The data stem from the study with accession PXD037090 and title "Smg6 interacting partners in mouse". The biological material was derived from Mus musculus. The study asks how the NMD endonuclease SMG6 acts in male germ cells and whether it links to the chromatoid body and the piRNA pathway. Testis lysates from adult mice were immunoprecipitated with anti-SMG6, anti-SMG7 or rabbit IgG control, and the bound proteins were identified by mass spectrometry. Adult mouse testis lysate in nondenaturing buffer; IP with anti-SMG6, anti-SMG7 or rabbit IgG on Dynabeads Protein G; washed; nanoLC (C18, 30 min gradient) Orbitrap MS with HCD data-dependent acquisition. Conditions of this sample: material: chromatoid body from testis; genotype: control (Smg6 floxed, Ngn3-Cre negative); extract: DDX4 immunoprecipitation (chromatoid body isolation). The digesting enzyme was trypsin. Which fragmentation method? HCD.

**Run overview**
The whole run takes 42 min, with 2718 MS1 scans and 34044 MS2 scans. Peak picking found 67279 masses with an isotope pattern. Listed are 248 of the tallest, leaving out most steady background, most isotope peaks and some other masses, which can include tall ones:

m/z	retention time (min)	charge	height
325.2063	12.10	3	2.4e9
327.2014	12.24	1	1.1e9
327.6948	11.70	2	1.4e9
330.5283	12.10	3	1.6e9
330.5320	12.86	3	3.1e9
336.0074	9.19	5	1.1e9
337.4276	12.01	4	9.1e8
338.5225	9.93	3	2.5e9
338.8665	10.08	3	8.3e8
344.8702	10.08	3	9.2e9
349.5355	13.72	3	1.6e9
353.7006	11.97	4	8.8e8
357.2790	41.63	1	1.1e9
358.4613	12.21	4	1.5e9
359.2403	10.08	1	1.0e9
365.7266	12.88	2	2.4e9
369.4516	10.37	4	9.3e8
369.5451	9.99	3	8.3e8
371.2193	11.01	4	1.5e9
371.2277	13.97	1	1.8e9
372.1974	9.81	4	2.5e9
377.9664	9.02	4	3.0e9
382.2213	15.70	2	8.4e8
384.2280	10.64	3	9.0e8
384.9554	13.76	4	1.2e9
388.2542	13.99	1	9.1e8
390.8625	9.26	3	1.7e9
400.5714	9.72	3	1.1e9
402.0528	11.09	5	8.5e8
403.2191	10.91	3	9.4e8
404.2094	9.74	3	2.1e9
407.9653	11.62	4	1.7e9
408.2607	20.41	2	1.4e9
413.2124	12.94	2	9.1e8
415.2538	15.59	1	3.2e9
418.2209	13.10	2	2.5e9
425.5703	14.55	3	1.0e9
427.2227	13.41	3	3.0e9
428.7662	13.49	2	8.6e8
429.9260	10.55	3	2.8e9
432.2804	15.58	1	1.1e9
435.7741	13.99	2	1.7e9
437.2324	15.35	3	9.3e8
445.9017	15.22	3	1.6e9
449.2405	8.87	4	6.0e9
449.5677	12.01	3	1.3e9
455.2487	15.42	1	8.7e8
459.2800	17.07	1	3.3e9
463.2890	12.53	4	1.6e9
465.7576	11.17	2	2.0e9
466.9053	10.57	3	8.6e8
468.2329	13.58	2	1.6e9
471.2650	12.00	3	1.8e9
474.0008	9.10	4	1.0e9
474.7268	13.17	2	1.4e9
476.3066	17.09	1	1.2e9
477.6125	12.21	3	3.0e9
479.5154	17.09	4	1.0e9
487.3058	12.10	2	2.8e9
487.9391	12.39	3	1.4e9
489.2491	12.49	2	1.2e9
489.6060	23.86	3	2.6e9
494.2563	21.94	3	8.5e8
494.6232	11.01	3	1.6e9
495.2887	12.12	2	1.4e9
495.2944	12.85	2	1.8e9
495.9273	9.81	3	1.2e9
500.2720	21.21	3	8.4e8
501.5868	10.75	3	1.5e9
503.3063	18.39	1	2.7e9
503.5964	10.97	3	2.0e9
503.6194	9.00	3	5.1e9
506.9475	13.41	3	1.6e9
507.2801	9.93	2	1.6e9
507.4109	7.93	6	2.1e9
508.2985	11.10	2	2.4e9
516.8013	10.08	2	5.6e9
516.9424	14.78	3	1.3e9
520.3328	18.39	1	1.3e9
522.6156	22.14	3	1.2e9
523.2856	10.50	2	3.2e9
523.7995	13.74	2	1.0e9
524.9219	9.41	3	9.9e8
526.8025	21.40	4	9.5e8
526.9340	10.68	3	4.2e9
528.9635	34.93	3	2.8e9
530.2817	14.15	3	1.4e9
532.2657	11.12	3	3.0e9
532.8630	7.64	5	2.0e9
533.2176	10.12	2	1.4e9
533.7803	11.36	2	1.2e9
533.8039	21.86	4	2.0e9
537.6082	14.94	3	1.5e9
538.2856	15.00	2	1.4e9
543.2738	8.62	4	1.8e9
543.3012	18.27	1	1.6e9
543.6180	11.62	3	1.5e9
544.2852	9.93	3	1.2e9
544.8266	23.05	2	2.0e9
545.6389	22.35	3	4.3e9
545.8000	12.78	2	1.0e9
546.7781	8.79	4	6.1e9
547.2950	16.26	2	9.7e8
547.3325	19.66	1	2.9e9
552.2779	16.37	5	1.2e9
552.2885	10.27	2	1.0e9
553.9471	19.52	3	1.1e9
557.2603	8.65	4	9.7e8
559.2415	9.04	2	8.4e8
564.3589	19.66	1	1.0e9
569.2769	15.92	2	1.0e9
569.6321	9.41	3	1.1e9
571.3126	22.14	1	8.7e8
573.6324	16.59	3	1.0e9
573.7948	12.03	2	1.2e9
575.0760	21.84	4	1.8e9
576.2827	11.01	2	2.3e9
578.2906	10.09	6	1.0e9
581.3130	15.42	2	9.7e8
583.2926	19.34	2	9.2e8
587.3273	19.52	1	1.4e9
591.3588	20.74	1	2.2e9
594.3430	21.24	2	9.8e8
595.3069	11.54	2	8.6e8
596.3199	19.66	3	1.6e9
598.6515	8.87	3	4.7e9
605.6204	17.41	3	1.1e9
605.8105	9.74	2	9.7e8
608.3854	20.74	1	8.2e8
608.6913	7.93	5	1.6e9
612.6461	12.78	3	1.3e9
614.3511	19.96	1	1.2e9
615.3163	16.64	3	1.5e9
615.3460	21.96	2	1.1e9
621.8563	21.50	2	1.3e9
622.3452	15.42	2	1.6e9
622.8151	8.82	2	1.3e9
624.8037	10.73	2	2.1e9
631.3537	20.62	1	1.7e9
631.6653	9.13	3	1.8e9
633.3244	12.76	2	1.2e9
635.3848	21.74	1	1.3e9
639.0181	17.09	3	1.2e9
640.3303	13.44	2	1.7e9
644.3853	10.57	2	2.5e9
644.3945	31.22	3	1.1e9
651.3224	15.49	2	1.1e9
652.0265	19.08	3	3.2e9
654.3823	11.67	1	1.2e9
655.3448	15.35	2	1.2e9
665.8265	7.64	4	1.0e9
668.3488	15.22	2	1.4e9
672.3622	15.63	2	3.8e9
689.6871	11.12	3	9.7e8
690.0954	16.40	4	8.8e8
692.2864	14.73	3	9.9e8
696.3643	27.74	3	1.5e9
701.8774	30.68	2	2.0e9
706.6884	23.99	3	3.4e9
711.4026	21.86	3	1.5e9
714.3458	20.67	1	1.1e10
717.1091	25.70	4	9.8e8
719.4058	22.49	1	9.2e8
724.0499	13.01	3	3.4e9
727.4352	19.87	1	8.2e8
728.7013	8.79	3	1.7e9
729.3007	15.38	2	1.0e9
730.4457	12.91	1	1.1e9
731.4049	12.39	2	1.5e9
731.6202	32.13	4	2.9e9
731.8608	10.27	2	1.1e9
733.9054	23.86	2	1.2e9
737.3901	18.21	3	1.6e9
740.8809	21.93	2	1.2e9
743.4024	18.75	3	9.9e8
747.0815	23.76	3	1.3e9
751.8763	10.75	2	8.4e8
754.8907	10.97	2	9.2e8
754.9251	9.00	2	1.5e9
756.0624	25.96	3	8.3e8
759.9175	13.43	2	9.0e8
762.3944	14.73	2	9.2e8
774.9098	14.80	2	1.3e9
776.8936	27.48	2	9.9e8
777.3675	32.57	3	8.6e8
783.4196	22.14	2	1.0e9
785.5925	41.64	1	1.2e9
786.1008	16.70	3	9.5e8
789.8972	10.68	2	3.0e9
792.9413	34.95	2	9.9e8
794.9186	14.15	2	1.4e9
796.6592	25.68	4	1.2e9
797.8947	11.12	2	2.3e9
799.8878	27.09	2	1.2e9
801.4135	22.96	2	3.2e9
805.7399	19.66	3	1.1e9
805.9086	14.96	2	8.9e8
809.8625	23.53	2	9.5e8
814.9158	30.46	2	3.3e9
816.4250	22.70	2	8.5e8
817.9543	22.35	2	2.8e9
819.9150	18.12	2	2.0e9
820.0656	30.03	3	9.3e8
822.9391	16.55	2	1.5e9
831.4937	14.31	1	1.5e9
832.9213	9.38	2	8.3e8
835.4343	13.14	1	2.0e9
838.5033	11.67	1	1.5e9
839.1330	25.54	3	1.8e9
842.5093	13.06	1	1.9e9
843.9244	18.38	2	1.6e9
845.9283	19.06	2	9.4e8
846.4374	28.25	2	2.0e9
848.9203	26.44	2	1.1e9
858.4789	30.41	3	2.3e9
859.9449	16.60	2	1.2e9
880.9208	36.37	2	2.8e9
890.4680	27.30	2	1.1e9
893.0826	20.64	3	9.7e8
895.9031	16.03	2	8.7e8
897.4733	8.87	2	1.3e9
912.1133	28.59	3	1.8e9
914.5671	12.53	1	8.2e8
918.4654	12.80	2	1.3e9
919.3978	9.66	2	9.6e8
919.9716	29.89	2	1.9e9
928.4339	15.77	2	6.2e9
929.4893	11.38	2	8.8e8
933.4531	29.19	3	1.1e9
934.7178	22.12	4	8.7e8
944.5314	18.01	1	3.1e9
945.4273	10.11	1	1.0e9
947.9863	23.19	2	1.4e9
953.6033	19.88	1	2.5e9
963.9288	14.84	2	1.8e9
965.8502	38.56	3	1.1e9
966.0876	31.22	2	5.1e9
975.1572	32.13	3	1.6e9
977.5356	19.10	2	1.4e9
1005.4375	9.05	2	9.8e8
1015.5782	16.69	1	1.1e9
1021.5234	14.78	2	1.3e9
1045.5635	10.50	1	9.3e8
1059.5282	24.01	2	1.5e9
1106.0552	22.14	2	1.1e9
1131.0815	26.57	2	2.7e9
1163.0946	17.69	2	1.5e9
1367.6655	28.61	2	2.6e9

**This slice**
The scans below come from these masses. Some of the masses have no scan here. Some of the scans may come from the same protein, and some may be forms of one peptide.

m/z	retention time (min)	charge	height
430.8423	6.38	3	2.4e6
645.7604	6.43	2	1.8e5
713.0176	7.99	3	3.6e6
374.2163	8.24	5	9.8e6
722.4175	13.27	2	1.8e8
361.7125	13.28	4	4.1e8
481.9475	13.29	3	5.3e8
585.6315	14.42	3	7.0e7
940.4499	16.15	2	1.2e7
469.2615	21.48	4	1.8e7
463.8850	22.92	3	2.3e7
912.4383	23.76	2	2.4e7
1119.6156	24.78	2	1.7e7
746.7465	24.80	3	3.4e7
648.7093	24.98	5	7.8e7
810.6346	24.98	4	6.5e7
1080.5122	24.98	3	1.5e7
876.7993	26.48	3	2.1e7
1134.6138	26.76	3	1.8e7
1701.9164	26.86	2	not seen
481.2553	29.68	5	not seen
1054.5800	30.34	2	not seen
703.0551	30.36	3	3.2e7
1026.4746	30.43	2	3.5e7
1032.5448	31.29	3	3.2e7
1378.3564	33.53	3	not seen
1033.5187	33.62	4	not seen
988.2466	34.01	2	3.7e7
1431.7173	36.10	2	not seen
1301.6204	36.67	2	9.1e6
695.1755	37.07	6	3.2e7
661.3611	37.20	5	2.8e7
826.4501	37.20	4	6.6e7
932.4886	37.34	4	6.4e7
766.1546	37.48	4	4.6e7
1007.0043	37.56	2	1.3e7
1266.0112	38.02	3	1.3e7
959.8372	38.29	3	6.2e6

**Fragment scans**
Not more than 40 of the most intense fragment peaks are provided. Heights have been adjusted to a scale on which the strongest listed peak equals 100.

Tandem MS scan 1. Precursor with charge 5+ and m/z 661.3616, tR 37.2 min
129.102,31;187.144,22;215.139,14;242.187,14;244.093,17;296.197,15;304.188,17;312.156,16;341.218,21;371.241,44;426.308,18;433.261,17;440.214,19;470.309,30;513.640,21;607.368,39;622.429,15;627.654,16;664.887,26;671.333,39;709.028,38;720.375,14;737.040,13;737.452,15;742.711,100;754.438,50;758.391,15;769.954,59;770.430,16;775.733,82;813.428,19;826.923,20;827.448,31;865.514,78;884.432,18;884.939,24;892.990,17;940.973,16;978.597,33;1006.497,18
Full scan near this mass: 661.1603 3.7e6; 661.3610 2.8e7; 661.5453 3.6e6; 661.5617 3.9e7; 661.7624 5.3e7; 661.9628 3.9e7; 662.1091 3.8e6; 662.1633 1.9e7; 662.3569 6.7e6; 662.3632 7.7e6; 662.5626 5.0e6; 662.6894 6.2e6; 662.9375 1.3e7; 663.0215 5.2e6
Labelled peaks:
187.144  internal TL-CO
215.139  internal TL
242.187  b2
244.093  internal DQ
296.197  internal VPV
304.188  y5^2
312.156  internal PVD
341.218  internal QIV
371.241  y3
426.308  b4
433.261  b8^2
440.214  internal PVDQ
470.309  y4
607.368  y5
622.429  b6
627.654  y16^3
671.333  y17^3
709.028  y18^3
737.452  b7
742.711  y19^3
754.438  y6
758.391  y13^2
775.733  y20^3
813.428  y21^3
826.923  y14^2
865.514  b8
884.432  y15^2
884.939  y15^2 iso1
940.973  y16^2
978.597  b9
1006.497  y17^2
Likeliest peptide: IKIAPVDQIVTLMLDHMTNTSNIFHVPVR
Confidence: 99%

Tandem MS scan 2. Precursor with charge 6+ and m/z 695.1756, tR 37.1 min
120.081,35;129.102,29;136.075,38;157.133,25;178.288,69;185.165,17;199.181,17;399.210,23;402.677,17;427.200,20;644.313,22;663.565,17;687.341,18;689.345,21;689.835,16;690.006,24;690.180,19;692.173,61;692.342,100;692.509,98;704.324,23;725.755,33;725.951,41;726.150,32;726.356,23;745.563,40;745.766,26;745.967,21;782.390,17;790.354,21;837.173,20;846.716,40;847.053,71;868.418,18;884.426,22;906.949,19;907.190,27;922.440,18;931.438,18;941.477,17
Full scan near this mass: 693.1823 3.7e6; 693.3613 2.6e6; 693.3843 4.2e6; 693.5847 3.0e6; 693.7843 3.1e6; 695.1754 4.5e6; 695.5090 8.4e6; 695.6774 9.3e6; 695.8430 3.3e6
Labelled peaks:
399.210  y3
402.677  y7^2
427.200  b4-NH3
644.313  y6
692.173  precursor-H2O^6
692.342  precursor-NH3^6
692.509  precursor-NH3^6 iso1
846.716  y24^3
847.053  y24^3 iso1
884.426  y25^3
Likeliest peptide: QMALVLDRIC(cam)TTLIGLEEHLNALDRAAGDGDC(cam)GSTHSR
Confidence: 60%

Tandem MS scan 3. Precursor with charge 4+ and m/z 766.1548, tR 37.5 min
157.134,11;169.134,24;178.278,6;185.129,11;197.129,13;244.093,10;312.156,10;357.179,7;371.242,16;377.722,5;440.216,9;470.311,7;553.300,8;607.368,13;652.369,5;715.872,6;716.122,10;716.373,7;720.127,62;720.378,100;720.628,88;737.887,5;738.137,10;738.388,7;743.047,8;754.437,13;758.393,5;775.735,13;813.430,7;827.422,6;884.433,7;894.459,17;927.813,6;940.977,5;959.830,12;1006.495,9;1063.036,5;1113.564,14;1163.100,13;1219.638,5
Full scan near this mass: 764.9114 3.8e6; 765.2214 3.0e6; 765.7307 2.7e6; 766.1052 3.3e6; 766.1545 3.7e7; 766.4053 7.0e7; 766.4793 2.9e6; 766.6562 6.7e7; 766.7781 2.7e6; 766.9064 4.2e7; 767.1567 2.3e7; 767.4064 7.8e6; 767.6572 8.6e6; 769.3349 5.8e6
Relative to scan 1, this peptide measures about 241.18 Da lighter. Recurring here: scan 1's y5, y6, y13^2, y15^2, y16^2, y17^2, y20^3 and y21^3. Shifted by that mass: that scan's b4 to 185.129 (b2 here).
Labelled peaks:
157.134  a2
185.129  b2
312.156  internal PVD
357.179  internal DQI
371.242  y3
377.722  y6^2
440.216  internal PVDQ
470.311  y4
553.300  internal PVDQI
607.368  y5
652.369  internal PVDQIV
720.127  y25^4
720.378  y25^4 iso1
720.628  y25^4 iso2
737.887  y26^4
738.137  y26^4 iso1
738.388  y26^4 iso2
754.437  y6
758.393  y13^2
775.735  y20^3
813.430  y21^3
884.433  y15^2
894.459  y23^3
940.977  y16^2
959.830  y25^3
1006.495  y17^2
1063.036  y18^2
1113.564  y19^2
1163.100  y20^2
1219.638  y21^2
Likeliest peptide: IAPVDQIVTLMLDHMTNTSNIFHVPVR
Confidence: 99%

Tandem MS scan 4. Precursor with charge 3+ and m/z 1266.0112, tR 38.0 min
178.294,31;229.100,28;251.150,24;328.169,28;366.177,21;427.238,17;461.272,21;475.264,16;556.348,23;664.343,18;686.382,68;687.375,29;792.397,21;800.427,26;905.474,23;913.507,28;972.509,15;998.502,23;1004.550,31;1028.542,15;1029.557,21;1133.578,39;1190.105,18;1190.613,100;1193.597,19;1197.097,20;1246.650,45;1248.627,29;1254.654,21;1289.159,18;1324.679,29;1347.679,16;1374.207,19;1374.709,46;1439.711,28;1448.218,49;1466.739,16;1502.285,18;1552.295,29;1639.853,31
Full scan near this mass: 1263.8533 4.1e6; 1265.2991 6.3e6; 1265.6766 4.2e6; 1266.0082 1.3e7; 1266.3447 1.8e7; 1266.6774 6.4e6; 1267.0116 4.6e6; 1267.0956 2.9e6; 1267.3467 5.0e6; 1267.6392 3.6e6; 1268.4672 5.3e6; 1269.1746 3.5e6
Labelled peaks:
427.238  y9-H2O^2
475.264  y5
913.507  b8-NH3
972.509  y10
1029.557  b18^2
1254.654  b22^2
Likeliest peptide: LIPNQNHLLDSLTLELQDVITHAMITIAPDGGVSR with an M+1 precursor
Confidence: 35%

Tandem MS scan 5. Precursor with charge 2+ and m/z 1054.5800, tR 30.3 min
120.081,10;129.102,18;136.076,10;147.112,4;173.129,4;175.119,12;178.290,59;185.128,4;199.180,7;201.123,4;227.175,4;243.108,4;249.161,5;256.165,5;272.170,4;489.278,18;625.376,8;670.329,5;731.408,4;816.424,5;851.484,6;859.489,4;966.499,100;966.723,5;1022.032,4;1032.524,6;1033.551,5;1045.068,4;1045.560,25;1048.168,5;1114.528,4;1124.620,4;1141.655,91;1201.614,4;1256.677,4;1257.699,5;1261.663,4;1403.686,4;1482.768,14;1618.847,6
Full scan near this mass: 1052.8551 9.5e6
Labelled peaks:
173.129  internal LS-CO
175.119  y1
199.180  a2
201.123  internal LS
227.175  b2
243.108  internal NQ
489.278  y4
625.376  b5
731.408  y6
966.499  b8
1045.068  precursor-H2O^2
1045.560  precursor-NH3^2
1124.620  y10-NH3
1141.655  y10
1256.677  y11
1482.768  y13
Likeliest peptide: ILNQRPEDPLSILESLNR with an M+1 precursor
Confidence: 90%

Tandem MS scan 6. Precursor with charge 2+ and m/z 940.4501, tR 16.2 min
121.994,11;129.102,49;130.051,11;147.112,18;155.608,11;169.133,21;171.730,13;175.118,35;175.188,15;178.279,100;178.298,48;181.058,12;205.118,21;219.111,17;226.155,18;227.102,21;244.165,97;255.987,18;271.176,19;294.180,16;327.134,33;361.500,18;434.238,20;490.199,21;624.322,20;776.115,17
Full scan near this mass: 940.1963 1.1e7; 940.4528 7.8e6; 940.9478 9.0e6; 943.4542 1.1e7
Labelled peaks: none
Likeliest peptide: no peptide assigned

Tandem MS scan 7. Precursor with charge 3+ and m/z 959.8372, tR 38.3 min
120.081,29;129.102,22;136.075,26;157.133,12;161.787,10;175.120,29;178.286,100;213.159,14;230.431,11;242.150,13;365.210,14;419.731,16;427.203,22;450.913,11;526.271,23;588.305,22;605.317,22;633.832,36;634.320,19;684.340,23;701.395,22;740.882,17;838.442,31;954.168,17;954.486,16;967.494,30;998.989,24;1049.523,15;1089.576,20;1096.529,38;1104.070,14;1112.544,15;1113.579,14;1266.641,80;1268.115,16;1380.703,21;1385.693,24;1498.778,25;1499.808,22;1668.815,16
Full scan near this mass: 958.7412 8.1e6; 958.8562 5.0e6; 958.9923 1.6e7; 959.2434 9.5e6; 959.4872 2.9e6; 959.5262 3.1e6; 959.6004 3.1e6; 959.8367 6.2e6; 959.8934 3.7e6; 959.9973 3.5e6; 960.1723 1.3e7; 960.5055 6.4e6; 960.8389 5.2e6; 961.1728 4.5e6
Labelled peaks:
175.120  y1
213.159  internal LV
419.731  y7^2
427.203  b4
526.271  b5
588.305  y5
605.317  y10^2
633.832  y11^2
634.320  b11-NH3^2
684.340  b12-H2O^2
701.395  y6
740.882  b13-H2O^2
838.442  y7
954.168  precursor-NH3^3
967.494  y8
1096.529  y9
1266.641  y11
1385.693  b12
1498.778  b13
Likeliest peptide: (pyro)-QMALVLDRIC(cam)TTLIGLEEHLNALDR
Confidence: 99%

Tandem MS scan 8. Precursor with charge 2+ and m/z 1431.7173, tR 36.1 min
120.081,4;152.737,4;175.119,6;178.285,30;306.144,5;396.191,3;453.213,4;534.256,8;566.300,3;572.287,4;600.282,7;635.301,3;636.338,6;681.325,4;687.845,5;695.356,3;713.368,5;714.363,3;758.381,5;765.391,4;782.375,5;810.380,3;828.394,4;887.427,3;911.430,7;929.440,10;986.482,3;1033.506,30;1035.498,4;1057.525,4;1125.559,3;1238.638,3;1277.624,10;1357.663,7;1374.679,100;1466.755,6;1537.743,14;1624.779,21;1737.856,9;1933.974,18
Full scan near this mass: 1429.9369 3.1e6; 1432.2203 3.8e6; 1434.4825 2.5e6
Labelled peaks:
120.081  Imm-F
175.119  y1
306.144  internal FTG
396.191  b3
453.213  b4
572.287  a5
600.282  b5
687.845  y12^2
695.356  b6-H2O
713.368  b6
765.391  y6
810.380  b7-H2O
828.394  b7
911.430  b8-H2O
929.440  b8
1033.506  y9
1125.559  b10
1238.638  b11
1277.624  y11
1357.663  y12-NH3
1374.679  y12
1537.743  y13
1624.779  y14
1737.856  y15
1933.974  y17
Likeliest peptide: FFTGFLDTPVISYPPFPGNEANYLR
Confidence: 99%

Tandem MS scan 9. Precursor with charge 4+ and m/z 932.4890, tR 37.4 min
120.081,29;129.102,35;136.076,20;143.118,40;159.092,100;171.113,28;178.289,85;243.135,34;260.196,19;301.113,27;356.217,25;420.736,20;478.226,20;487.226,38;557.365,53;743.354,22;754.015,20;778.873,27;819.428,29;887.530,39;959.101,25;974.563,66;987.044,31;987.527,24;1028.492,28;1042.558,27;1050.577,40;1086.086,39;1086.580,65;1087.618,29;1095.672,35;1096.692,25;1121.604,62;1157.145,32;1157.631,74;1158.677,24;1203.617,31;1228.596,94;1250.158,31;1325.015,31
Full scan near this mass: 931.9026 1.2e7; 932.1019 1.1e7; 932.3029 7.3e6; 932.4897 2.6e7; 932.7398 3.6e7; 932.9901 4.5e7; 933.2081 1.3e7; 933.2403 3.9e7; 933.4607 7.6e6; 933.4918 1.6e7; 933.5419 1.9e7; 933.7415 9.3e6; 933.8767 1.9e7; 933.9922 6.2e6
Labelled peaks:
120.081  Imm-F
129.102  y1-H2O
159.092  Imm-W
557.365  y5
743.354  b14^2
778.873  b15^2
1028.492  b10
1050.577  y19^2
1086.086  y20^2
1086.580  y20^2 iso1
1095.672  y11
1121.604  y21^2
1157.145  y22^2
1228.596  b12
1250.158  y23^2
Likeliest peptide: AAPGDRTMLDSLWAAAQEFQAWKSPGASLLPVLTK
Confidence: 60%

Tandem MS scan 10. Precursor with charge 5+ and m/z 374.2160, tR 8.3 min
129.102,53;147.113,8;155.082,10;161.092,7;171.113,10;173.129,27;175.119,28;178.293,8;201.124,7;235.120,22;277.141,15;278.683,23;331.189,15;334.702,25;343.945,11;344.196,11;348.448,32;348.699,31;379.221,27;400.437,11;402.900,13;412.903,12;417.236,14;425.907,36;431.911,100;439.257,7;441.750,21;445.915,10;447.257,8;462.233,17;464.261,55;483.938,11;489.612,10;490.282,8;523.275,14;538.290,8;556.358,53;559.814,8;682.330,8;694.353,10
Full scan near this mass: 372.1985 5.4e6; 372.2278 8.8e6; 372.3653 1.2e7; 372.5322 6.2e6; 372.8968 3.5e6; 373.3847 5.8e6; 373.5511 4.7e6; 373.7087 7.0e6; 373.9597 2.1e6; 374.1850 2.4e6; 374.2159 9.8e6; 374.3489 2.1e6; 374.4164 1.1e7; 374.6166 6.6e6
Labelled peaks:
173.129  a2
175.119  y1
201.124  b2
278.683  y5^2
489.612  y13^3
556.358  y5
Likeliest peptide: VTSLQGRPQDTKPGVKR
Confidence: 90%

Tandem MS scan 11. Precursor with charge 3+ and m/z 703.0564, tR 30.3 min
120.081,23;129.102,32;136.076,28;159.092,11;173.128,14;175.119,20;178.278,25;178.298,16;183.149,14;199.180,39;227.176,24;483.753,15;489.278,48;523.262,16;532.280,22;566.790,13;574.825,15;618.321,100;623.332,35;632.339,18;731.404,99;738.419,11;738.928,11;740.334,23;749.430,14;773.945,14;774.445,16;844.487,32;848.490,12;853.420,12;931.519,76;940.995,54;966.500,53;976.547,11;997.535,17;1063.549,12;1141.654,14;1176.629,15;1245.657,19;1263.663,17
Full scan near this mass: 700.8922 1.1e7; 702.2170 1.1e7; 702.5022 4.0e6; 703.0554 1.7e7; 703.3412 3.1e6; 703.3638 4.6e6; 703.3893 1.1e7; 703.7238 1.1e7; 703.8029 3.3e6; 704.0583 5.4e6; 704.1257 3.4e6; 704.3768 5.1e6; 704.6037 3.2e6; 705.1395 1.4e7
Labelled peaks:
175.119  y1
199.180  a2
227.176  b2
483.753  b8^2
489.278  y4
532.280  b9^2
618.321  y5
623.332  b11-H2O^2
632.339  b11^2
731.404  y6
844.487  y7
931.519  y8
940.995  y16^2
966.500  b8
997.535  y17^2
1063.549  b9
1141.654  y10
1176.629  b10
1245.657  b11-H2O
1263.663  b11
Likeliest peptide: ILNQRPEDPLSILESLNR
Confidence: 99%

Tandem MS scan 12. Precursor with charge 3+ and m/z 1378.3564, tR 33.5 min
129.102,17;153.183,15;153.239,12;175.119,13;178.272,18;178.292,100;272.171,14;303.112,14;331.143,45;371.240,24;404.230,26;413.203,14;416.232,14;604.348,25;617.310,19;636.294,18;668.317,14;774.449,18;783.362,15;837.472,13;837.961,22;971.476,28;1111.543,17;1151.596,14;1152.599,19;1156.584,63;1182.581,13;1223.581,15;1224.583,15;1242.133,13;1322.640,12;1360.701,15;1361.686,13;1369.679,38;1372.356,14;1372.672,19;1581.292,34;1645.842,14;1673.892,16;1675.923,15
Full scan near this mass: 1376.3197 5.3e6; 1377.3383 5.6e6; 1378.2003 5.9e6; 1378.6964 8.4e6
Labelled peaks:
175.119  y1
272.171  y2
371.240  y3
617.310  y5
837.472  y15^2
971.476  b8
1151.596  y10
1152.599  y10 iso1
1673.892  y15
Likeliest peptide: IITVEDHYPEGGIGGAVC(cam)AAVSMEPNIVVHNLAVMDVPR with an M+3 precursor
Confidence: 60%

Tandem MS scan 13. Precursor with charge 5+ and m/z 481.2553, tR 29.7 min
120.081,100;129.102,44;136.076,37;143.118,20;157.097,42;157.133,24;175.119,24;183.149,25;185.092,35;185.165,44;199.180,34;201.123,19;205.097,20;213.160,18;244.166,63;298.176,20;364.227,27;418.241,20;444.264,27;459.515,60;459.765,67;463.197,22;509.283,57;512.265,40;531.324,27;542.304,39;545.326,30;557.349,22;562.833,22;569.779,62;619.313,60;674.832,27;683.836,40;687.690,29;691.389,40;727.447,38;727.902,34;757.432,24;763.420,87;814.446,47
Labelled peaks:
120.081  Imm-F
129.102  y1-H2O
136.076  Imm-Y
199.180  a2
687.690  y16^3
691.389  y5
Likeliest peptide: LLDPDRMMQTILHFPQYRK
Confidence: 60%

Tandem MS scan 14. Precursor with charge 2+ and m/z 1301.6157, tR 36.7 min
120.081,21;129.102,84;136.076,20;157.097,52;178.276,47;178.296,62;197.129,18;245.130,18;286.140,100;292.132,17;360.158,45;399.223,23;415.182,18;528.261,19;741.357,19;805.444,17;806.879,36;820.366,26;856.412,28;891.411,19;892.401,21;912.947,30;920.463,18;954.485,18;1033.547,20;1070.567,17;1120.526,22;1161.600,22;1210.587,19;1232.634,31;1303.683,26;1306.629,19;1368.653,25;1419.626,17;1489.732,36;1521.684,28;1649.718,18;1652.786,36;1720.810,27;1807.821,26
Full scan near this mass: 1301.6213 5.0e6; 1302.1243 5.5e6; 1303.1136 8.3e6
Labelled peaks:
120.081  Imm-F
129.102  a2
157.097  b2
286.140  b3
399.223  b4
528.261  b5
820.366  y7
891.411  y8
1419.626  y12
1649.718  y14
1807.821  y16
Likeliest peptide: GVEIEGPLSAQ(deam)TNWDIAHMISGFE
Confidence: 35%
Alternative assignments: GVEIEGPLSAQTN(deam)WDIAHMISGFE (30%); GVEIEGPLSAQTNWDIAHMISGFE with an M+1 precursor (15%)

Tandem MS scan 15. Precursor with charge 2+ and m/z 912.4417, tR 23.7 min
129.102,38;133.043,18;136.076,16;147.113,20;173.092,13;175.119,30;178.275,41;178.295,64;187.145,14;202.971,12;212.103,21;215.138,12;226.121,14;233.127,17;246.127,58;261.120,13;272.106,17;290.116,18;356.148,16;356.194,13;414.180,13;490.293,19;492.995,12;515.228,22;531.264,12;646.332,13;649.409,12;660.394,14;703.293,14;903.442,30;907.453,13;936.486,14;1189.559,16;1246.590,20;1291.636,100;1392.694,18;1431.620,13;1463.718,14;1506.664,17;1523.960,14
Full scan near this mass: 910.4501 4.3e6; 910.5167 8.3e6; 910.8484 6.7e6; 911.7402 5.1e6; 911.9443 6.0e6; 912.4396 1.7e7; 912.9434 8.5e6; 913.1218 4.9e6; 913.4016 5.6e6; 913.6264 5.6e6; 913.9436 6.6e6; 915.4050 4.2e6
Labelled peaks:
129.102  y1-H2O
147.113  y1
272.106  b3-H2O
290.116  b3
356.148  internal PEE
414.180  b5-H2O
490.293  y4
515.228  b6-H2O
646.332  y11^2
660.394  y6
703.293  internal PEEFEA
903.442  precursor-H2O^2
936.486  y8
1291.636  y11
1392.694  y12
1463.718  y13
Likeliest peptide: MGTAATPEEFEAVTELK
Confidence: 99%

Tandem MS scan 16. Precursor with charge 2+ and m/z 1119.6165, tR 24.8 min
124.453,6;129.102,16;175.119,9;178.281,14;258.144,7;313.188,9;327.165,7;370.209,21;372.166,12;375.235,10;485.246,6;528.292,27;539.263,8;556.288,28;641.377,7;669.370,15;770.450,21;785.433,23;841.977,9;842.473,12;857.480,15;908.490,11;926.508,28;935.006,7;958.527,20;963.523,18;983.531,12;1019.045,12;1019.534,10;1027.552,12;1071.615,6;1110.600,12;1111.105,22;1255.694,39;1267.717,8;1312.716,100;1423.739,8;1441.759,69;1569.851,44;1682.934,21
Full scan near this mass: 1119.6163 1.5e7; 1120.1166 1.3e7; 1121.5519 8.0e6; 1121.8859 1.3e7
Labelled peaks:
175.119  y1
258.144  internal KE
313.188  b3
370.209  b4
372.166  internal QGW
375.235  y3
485.246  internal IQGW
528.292  a5
539.263  b5-NH3
556.288  b5
641.377  a6
669.370  b6
770.450  y7
785.433  y15^2
841.977  y16^2
842.473  y16^2 iso1
857.480  y8
908.490  b8-H2O
926.508  b8
935.006  y17^2
958.527  y9
963.523  y18^2
983.531  b9
1019.045  y19-NH3^2
1027.552  y19^2
1071.615  y10
1110.600  precursor-H2O^2
1111.105  precursor-NH3^2
1255.694  y12
1312.716  y13
1423.739  y14-H2O
1441.759  y14
1569.851  y15
1682.934  y16
Likeliest peptide: AIQGWLKEGPSLTSPAQVLSR
Confidence: 99%

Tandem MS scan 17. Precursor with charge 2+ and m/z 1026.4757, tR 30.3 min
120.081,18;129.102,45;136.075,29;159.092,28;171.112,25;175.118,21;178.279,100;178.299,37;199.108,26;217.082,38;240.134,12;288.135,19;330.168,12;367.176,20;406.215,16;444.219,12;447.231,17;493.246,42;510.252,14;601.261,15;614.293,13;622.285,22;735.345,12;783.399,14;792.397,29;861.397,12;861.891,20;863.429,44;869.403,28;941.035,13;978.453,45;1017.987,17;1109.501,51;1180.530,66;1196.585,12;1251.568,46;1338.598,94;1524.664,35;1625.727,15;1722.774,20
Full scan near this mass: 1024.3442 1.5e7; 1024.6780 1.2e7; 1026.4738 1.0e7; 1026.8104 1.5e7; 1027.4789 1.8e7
Labelled peaks:
129.102  y1-H2O
159.092  Imm-W
171.112  internal GL
199.108  internal PT
217.082  b2
288.135  internal TW
330.168  b3
406.215  y3
493.246  y4
510.252  b5-H2O
614.293  internal PTWSAA
622.285  y5
792.397  y7
861.891  y16^2
863.429  y8
978.453  y9
1109.501  y10
1180.530  y11
1251.568  y12
1338.598  y13
1524.664  y14
1625.727  y15
1722.774  y16
Likeliest peptide: TDLPTWSAAMDAGLESMQK
Confidence: 99%

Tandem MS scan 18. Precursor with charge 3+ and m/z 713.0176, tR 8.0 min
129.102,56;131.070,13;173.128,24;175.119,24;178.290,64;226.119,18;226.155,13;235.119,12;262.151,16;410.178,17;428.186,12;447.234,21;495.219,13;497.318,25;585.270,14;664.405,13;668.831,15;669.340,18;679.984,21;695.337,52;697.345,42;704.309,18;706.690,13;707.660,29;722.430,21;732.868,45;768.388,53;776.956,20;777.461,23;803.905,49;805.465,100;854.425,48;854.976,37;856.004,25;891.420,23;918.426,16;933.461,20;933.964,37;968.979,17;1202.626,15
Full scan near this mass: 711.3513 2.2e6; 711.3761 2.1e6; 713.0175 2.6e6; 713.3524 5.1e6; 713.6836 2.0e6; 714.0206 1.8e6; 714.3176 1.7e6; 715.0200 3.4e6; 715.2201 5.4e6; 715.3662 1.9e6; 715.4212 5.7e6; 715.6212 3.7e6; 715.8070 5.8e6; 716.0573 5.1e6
Labelled peaks:
175.119  y1
668.831  y12^2
697.345  y13^2
732.868  y14^2
768.388  y15^2
803.905  y16^2
854.425  y17^2
933.461  y19^2
933.964  y19^2 iso1
968.979  y20^2
Likeliest peptide: EAAGTTAAAGTGGTTEQPPRHR
Confidence: 90%

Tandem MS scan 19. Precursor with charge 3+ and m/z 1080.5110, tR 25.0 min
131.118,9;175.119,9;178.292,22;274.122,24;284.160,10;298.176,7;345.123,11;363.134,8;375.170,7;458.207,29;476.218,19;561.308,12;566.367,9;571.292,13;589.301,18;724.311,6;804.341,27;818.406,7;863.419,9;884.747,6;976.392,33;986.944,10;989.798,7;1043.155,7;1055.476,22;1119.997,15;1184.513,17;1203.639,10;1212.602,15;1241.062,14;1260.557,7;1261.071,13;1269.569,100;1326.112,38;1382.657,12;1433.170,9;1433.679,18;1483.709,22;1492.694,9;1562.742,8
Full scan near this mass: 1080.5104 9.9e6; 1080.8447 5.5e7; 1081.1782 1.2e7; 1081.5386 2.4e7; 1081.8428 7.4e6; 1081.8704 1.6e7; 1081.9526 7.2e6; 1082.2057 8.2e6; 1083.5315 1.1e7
Labelled peaks:
175.119  y1
274.122  b2
345.123  internal C(cam)TT-H2O
363.134  internal C(cam)TT
375.170  b3
458.207  b4-H2O
476.218  b4
561.308  a5
571.292  b5-H2O
589.301  b5
804.341  y7
976.392  y9
986.944  y19^2
1055.476  y20^2
1119.997  y21^2
1184.513  y22^2
1241.062  y23^2
1260.557  y24-H2O^2
1261.071  y24-NH3^2
1269.569  y24^2
1326.112  y25^2
1382.657  y26^2
1433.170  y27^2
1433.679  y27^2 iso1
1483.709  y28^2
Likeliest peptide: IC(cam)TTLIGLEEHLNALDRAAGDGDC(cam)GSTHSR
Confidence: 90%

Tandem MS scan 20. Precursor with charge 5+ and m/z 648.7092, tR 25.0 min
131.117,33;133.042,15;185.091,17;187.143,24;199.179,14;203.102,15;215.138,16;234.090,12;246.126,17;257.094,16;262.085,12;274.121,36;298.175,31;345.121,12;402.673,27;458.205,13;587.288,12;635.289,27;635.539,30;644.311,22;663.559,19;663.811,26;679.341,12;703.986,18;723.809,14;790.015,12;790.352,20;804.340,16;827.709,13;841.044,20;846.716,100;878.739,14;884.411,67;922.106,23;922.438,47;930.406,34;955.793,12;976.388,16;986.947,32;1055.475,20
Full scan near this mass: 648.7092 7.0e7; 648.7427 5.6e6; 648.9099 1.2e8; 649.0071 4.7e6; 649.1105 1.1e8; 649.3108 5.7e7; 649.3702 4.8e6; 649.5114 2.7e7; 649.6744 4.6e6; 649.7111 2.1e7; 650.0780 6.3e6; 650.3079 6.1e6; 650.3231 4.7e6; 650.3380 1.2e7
The same neutral mass as scan 19, at another charge and at about the same time. The peaks in common include that scan's b2, y7, y9, y19^2 and y20^2.
Labelled peaks:
133.042  Imm-C(cam)
185.091  internal TT-H2O
187.143  internal TL-CO
203.102  internal TT
215.138  internal TL
234.090  internal C(cam)T-CO
246.126  a2
262.085  internal C(cam)T
274.121  b2
402.673  y7^2
458.205  b4-H2O
587.288  y5
644.311  y6
703.986  y20^3
723.809  y14^2
790.015  y22^3
790.352  y22^3 iso1
804.340  y7
827.709  y23^3
846.716  y24^3
884.411  y25^3
922.106  y26^3
922.438  y26^3 iso1
930.406  y18^2
955.793  y27^3
976.388  y9
986.947  y19^2
1055.475  y20^2
Likeliest peptide: IC(cam)TTLIGLEEHLNALDRAAGDGDC(cam)GSTHSR
Confidence: 99%

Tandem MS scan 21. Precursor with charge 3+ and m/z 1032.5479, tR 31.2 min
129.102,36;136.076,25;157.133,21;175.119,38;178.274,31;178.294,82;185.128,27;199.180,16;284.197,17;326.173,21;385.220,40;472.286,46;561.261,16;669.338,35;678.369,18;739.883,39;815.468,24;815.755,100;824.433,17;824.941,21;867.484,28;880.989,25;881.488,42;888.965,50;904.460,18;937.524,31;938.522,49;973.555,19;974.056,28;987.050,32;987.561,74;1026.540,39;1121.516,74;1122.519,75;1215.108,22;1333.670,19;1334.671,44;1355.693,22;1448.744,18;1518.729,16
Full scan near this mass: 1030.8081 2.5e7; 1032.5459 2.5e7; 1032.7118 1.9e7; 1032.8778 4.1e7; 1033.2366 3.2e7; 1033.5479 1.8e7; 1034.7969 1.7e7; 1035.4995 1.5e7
Labelled peaks:
175.119  y1
284.197  internal GLL
385.220  b3
561.261  y9^2
678.369  y5
739.883  b13^2
824.941  b15^2
881.488  b16^2
987.561  b18^2
1026.540  precursor-NH3^3
1121.516  y9
1122.519  y9 iso1
1333.670  y11
1334.671  y11 iso1
1355.693  y24^2
1518.729  b14-NH3
Likeliest peptide: RLDRPPVLEASEN(deam)GLLLVPGC(cam)EWAVFR with an M+1 precursor
Confidence: 70%
Alternative assignments: RLDRPPVLEASENGLLLVPGC(cam)EWAVFR with an M+2 precursor (20%)
The extra dalton could be deamidation or an isotope peak.

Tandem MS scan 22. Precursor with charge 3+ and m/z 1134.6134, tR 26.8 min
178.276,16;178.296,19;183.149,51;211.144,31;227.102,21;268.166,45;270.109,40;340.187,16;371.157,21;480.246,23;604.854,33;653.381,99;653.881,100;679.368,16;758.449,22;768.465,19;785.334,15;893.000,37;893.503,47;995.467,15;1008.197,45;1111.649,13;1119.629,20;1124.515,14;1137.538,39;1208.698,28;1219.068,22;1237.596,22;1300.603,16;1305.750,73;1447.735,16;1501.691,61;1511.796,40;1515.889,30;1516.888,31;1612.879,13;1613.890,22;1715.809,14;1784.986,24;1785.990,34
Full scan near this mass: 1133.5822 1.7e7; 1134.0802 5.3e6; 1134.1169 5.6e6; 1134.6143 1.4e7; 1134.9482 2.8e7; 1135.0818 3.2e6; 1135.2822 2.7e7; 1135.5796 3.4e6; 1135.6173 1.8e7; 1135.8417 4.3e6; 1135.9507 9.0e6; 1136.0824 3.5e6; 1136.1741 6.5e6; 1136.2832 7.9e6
Labelled peaks:
268.166  b3
270.109  internal PGD
340.187  internal PEL
371.157  internal PTGD
480.246  internal PGDPL
604.854  y11^2
653.381  y12^2
653.881  y12^2 iso1
679.368  internal PEPELL
758.449  y14^2
893.000  y17^2
893.503  y17^2 iso1
1111.649  y10
1208.698  y11
1305.750  y12
1515.889  y14
1516.888  y14 iso1
1613.890  y15-NH3
1784.986  y17
1785.990  y17 iso1
Likeliest peptide: GIPLPTGDTSPEPELLPGDPLPPPKEVINGNIK
Confidence: 60%

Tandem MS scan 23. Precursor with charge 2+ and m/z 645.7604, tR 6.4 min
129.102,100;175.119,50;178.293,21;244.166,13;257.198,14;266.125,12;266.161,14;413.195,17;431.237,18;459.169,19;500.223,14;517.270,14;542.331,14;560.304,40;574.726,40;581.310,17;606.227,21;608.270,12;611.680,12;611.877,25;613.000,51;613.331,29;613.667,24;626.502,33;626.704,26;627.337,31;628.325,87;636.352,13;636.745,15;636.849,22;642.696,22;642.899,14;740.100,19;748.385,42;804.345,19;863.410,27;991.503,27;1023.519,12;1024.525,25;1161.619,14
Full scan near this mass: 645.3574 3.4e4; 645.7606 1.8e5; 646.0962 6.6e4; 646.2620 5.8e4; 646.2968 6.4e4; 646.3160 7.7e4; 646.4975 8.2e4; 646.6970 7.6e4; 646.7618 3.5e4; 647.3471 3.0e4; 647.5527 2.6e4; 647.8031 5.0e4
Labelled peaks:
175.119  y1
574.726  y11^2
636.745  precursor-H2O^2
804.345  y7
Likeliest peptide: AAGDGDC(cam)GSTHSR
Confidence: 90%

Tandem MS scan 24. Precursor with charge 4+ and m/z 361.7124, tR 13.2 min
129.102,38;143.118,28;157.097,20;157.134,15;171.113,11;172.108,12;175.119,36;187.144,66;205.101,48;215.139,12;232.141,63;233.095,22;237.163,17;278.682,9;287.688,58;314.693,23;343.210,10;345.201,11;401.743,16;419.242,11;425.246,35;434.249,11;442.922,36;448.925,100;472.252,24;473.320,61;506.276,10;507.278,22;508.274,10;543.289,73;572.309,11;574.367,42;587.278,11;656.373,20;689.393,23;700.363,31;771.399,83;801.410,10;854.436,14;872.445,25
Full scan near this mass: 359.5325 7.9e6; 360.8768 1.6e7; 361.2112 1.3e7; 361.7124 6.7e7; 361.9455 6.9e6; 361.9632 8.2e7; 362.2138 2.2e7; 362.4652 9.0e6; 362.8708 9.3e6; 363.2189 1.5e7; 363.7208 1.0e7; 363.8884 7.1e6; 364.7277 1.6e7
Labelled peaks:
143.118  a2
171.113  b2
172.108  y3-NH3^2
175.119  y1
187.144  internal TL-CO
215.139  internal TL
232.141  y2
237.163  y4^2
278.682  y5-H2O^2
287.688  y5^2
343.210  y3-NH3
345.201  y6^2
401.743  y7^2
425.246  y11^3
448.925  y12^3
472.252  internal LRSD
473.320  y4
572.309  y10-NH3^2
574.367  y5
689.393  y6
Likeliest peptide: VALRSDLDTLKGR
Confidence: 99%

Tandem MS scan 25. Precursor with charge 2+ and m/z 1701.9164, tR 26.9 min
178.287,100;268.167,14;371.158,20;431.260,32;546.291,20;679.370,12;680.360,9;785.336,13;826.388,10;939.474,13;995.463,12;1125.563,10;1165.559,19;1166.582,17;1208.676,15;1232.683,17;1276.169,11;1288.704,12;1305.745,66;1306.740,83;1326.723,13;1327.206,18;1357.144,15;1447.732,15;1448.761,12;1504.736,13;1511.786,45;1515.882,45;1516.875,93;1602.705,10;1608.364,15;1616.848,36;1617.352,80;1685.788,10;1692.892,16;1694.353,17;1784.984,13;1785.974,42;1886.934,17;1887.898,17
Labelled peaks:
268.167  b3
371.158  internal PTGD
431.260  y4
546.291  y5
679.370  internal PEPELL
939.474  b10
1165.559  b12
1232.683  y23^2
1276.169  y24^2
1288.704  y12-H2O
1306.740  y12
1326.723  y25^2
1504.736  b15
1511.786  y29^2
1516.875  y14
1608.364  y31-NH3^2
1616.848  y31^2
1617.352  y31^2 iso1
1692.892  precursor-H2O^2
1785.974  y17
1886.934  b19
Likeliest peptide: GIPLPTGDTSPEPELLPGDPLPPPKEVIN(deam)GNIK
Confidence: 90%

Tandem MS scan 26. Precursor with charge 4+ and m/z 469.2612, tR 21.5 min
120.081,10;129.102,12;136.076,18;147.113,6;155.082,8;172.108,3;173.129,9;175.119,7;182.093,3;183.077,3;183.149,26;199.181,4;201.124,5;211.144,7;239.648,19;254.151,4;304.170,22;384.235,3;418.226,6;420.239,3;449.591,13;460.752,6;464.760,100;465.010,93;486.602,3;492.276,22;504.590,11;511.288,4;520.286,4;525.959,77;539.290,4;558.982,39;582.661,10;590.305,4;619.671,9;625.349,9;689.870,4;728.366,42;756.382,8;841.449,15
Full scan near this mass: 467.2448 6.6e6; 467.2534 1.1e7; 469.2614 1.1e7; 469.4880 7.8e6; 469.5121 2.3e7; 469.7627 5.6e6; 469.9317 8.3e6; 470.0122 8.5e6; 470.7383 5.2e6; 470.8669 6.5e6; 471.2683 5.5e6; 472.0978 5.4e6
Labelled peaks:
120.081  Imm-F
172.108  a2
173.129  internal VT-CO
175.119  y1
182.093  b2-H2O
183.077  b2-NH3
201.124  internal VT
239.648  y3^2
304.170  y4^2
418.226  y6^2
449.591  y10^3
464.760  precursor-H2O^4
465.010  precursor-NH3^4
492.276  y11^3
525.959  y12^3
539.290  y8^2
558.982  y13^3
582.661  y14^3
590.305  y4-NH3
625.349  b11-H2O^2
689.870  b12-H2O^2
841.449  b14-H2O^2
Likeliest peptide: QAVTQLRLELDEFRR
Confidence: 99%

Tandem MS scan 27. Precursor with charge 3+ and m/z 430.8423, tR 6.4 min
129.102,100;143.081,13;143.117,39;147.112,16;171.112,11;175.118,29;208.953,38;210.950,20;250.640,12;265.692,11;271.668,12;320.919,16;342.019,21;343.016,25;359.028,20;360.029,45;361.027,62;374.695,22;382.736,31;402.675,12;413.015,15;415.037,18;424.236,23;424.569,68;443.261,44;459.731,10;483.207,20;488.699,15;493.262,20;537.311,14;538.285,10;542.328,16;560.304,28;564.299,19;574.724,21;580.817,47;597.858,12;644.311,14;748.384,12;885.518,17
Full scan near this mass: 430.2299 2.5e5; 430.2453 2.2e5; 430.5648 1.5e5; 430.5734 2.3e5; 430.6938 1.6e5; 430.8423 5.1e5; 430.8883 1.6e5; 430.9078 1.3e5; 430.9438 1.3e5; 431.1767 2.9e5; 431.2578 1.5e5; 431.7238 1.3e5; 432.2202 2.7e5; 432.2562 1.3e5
Labelled peaks:
143.081  b2
175.118  y1
402.675  y7^2
488.699  y9^2
574.724  y11^2
644.311  y6
Likeliest peptide: AAGDGDC(cam)GSTHSR
Confidence: 90%

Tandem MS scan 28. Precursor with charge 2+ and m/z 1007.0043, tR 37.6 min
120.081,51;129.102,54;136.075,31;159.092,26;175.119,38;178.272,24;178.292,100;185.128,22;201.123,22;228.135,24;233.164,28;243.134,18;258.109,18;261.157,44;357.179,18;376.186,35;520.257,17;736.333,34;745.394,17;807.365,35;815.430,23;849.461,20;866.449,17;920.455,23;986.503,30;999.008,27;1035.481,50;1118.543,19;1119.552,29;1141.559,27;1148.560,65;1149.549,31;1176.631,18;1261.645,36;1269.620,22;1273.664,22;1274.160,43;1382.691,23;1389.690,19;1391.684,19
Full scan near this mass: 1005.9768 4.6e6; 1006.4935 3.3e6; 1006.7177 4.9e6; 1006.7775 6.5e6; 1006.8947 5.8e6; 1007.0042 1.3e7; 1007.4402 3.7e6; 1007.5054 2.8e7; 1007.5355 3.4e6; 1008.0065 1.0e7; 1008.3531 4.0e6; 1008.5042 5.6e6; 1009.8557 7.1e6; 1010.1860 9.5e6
Labelled peaks:
120.081  Imm-F
129.102  y1-H2O
233.164  a2
261.157  b2
376.186  b3
520.257  y5
736.333  y7
807.365  y8
920.455  y9
1035.481  y10
1148.560  y11
1261.645  y12
1389.690  y13
Likeliest peptide: FLDFTQLIDLASEC(cam)VGGK
Confidence: 99%

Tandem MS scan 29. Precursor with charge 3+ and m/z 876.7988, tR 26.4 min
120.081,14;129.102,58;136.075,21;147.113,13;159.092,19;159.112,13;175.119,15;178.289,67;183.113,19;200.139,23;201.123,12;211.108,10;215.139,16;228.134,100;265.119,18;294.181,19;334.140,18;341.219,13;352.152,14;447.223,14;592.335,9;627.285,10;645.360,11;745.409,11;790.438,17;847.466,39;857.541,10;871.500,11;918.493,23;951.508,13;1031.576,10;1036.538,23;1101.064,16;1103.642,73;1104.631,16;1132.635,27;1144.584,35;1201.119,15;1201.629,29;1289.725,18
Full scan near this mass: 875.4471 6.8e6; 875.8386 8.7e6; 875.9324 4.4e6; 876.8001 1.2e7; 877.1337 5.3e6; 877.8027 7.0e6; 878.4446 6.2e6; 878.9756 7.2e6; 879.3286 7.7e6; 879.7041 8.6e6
Labelled peaks:
120.081  Imm-F
129.102  y1-H2O
147.113  y1
183.113  internal IS-H2O
200.139  a2
201.123  internal IS
211.108  b2-NH3
215.139  internal IT
228.134  b2
294.181  y2
341.219  b3
592.335  y5
627.285  b11-NH3^2
790.438  y7
847.466  y8
918.493  y9
1031.576  y10
1036.538  y19^2
1101.064  y20^2
1132.635  y11
1144.584  y21^2
1201.119  y22^2
1201.629  y22^2 iso1
Likeliest peptide: INISEGNC(cam)PERIITLAGPTNAIFK
Confidence: 99%

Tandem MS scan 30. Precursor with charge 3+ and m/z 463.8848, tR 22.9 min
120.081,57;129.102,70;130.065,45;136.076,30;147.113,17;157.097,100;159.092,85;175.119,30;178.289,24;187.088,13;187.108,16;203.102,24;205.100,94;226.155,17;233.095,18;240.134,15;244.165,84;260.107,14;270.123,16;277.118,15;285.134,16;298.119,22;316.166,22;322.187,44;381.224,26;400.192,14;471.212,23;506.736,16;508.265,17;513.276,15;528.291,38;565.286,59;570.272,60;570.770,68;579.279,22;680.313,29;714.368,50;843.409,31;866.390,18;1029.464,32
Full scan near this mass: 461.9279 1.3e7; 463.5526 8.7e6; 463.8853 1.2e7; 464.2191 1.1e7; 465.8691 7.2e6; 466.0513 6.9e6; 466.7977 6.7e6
Labelled peaks:
120.081  Imm-F
129.102  y1-H2O
147.113  y1
159.092  Imm-W
205.100  a2
226.155  y2-H2O
233.095  b2
244.165  y2
260.107  internal MQ
285.134  internal FH
381.224  y3
471.212  internal WFH
506.736  y7-NH3^2
528.291  y4
570.272  y8-H2O^2
570.770  y8-NH3^2
579.279  y8^2
714.368  y5
843.409  y6
Likeliest peptide: TMQWEWFHPK
Confidence: 99%

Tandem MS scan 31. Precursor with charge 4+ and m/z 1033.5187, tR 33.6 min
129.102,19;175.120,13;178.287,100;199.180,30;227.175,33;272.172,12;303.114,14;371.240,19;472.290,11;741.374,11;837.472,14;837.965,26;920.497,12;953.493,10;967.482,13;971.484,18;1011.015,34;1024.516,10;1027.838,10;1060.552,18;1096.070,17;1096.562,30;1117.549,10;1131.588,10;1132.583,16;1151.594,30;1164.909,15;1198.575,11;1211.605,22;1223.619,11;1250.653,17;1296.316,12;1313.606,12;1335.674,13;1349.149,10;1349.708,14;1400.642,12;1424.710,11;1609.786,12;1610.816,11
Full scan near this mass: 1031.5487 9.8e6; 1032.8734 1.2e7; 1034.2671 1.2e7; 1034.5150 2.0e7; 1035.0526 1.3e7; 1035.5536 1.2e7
Labelled peaks:
175.120  y1
199.180  a2
227.175  b2
272.172  y2
303.114  internal C(cam)AA
371.240  y3
741.374  b14^2
971.484  b8
1011.015  y18^2
1060.552  y19^2
1096.070  y20^2
1131.588  y21^2
1151.594  y10
1211.605  y22^2
1424.710  b13
1609.786  b16
Likeliest peptide: IITVEDHYPEGGIGGAVC(cam)AAVSMEPNIVVHNLAVMDVPR with an M+1 precursor
Confidence: 90%

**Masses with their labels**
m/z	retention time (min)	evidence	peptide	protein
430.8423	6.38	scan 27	AAGDGDC(cam)GSTHSR	Tkfc
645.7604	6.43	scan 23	AAGDGDC(cam)GSTHSR	Tkfc
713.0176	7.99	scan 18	EAAGTTAAAGTGGTTEQPPRHR	Sart1
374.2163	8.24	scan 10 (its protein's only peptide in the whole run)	VTSLQGRPQDTKPGVKR	Rbm33 (rests on one peptide)
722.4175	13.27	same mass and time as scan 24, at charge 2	VALRSDLDTLKGR	Tkfc
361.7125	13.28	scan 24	VALRSDLDTLKGR	Tkfc
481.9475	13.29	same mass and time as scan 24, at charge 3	VALRSDLDTLKGR	Tkfc
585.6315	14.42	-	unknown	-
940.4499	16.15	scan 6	unknown	-
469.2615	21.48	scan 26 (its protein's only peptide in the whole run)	QAVTQLRLELDEFRR	Cep55 (rests on one peptide)
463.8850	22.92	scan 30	TMQWEWFHPK	Rsph6a
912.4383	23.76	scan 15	MGTAATPEEFEAVTELK	Allc
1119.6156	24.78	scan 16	AIQGWLKEGPSLTSPAQVLSR	Tkfc
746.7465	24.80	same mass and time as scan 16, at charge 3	AIQGWLKEGPSLTSPAQVLSR	Tkfc
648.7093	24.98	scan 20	IC(cam)TTLIGLEEHLNALDRAAGDGDC(cam)GSTHSR	Tkfc
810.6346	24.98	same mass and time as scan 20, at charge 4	IC(cam)TTLIGLEEHLNALDRAAGDGDC(cam)GSTHSR	Tkfc
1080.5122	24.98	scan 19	IC(cam)TTLIGLEEHLNALDRAAGDGDC(cam)GSTHSR	Tkfc
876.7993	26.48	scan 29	INISEGNC(cam)PERIITLAGPTNAIFK	Pcbp2
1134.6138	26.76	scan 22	GIPLPTGDTSPEPELLPGDPLPPPKEVINGNIK (uncertain)	Eif3g, if the peptide is right
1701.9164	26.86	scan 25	GIPLPTGDTSPEPELLPGDPLPPPKEVIN(deam)GNIK	Eif3g
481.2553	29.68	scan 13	LLDPDRMMQTILHFPQYRK (uncertain)	Urb1, if the peptide is right
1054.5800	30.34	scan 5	ILNQRPEDPLSILESLNR with an M+1 precursor	Rsph6a
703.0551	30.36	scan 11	ILNQRPEDPLSILESLNR	Rsph6a
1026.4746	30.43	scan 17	TDLPTWSAAMDAGLESMQK	Tkfc
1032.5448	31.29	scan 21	RLDRPPVLEASEN(deam)GLLLVPGC(cam)EWAVFR with an M+1 precursor (uncertain)	Allc
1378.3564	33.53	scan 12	IITVEDHYPEGGIGGAVC(cam)AAVSMEPNIVVHNLAVMDVPR with an M+3 precursor (uncertain)	Tktl1, if the peptide is right
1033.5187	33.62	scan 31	IITVEDHYPEGGIGGAVC(cam)AAVSMEPNIVVHNLAVMDVPR with an M+1 precursor	Tktl1
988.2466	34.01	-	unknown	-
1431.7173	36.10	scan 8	FFTGFLDTPVISYPPFPGNEANYLR	Rsph6a
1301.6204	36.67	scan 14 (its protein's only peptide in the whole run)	GVEIEGPLSAQ(deam)TNWDIAHMISGFE (modification uncertain)	Psmb4 (rests on one peptide)
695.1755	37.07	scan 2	QMALVLDRIC(cam)TTLIGLEEHLNALDRAAGDGDC(cam)GSTHSR (uncertain)	Tkfc, if the peptide is right
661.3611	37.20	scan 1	IKIAPVDQIVTLMLDHMTNTSNIFHVPVR	Tkfc
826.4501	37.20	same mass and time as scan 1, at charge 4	IKIAPVDQIVTLMLDHMTNTSNIFHVPVR	Tkfc
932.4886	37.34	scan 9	AAPGDRTMLDSLWAAAQEFQAWKSPGASLLPVLTK (uncertain)	Tkfc, if the peptide is right
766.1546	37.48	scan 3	IAPVDQIVTLMLDHMTNTSNIFHVPVR	Tkfc
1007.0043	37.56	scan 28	FLDFTQLIDLASEC(cam)VGGK	Allc
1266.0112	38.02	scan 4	LIPNQNHLLDSLTLELQDVITHAMITIAPDGGVSR with an M+1 precursor (only a guess)	Allc, if the peptide is right
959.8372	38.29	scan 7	(pyro)-QMALVLDRIC(cam)TTLIGLEEHLNALDR	Tkfc

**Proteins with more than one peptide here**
- Scans 1, 3, 7, 16, 17, 19, 20, 23, 24 and 27: 8 peptides of Triokinase/FMN cyclase (Tkfc, Q8VC30). These scans cover residues 36-48, 229-257, 373-410, 414-434 and 466-484 of its 578 residues. Scans 2 and 9 may belong here too.
- Scans 5, 8, 11 and 30: 3 peptides of Radial spoke head protein 6 homolog A (Rsph6a, Q8CDR2). These scans cover residues 221-248 and 449-473 of its 708 residues.
- Scans 15, 21 and 28: 3 peptides of Probable inactive allantoicase (Allc, Q9JHX6). These scans cover residues 13-30, 132-148 and 259-285 of its 414 residues. Scan 4 may belong here too.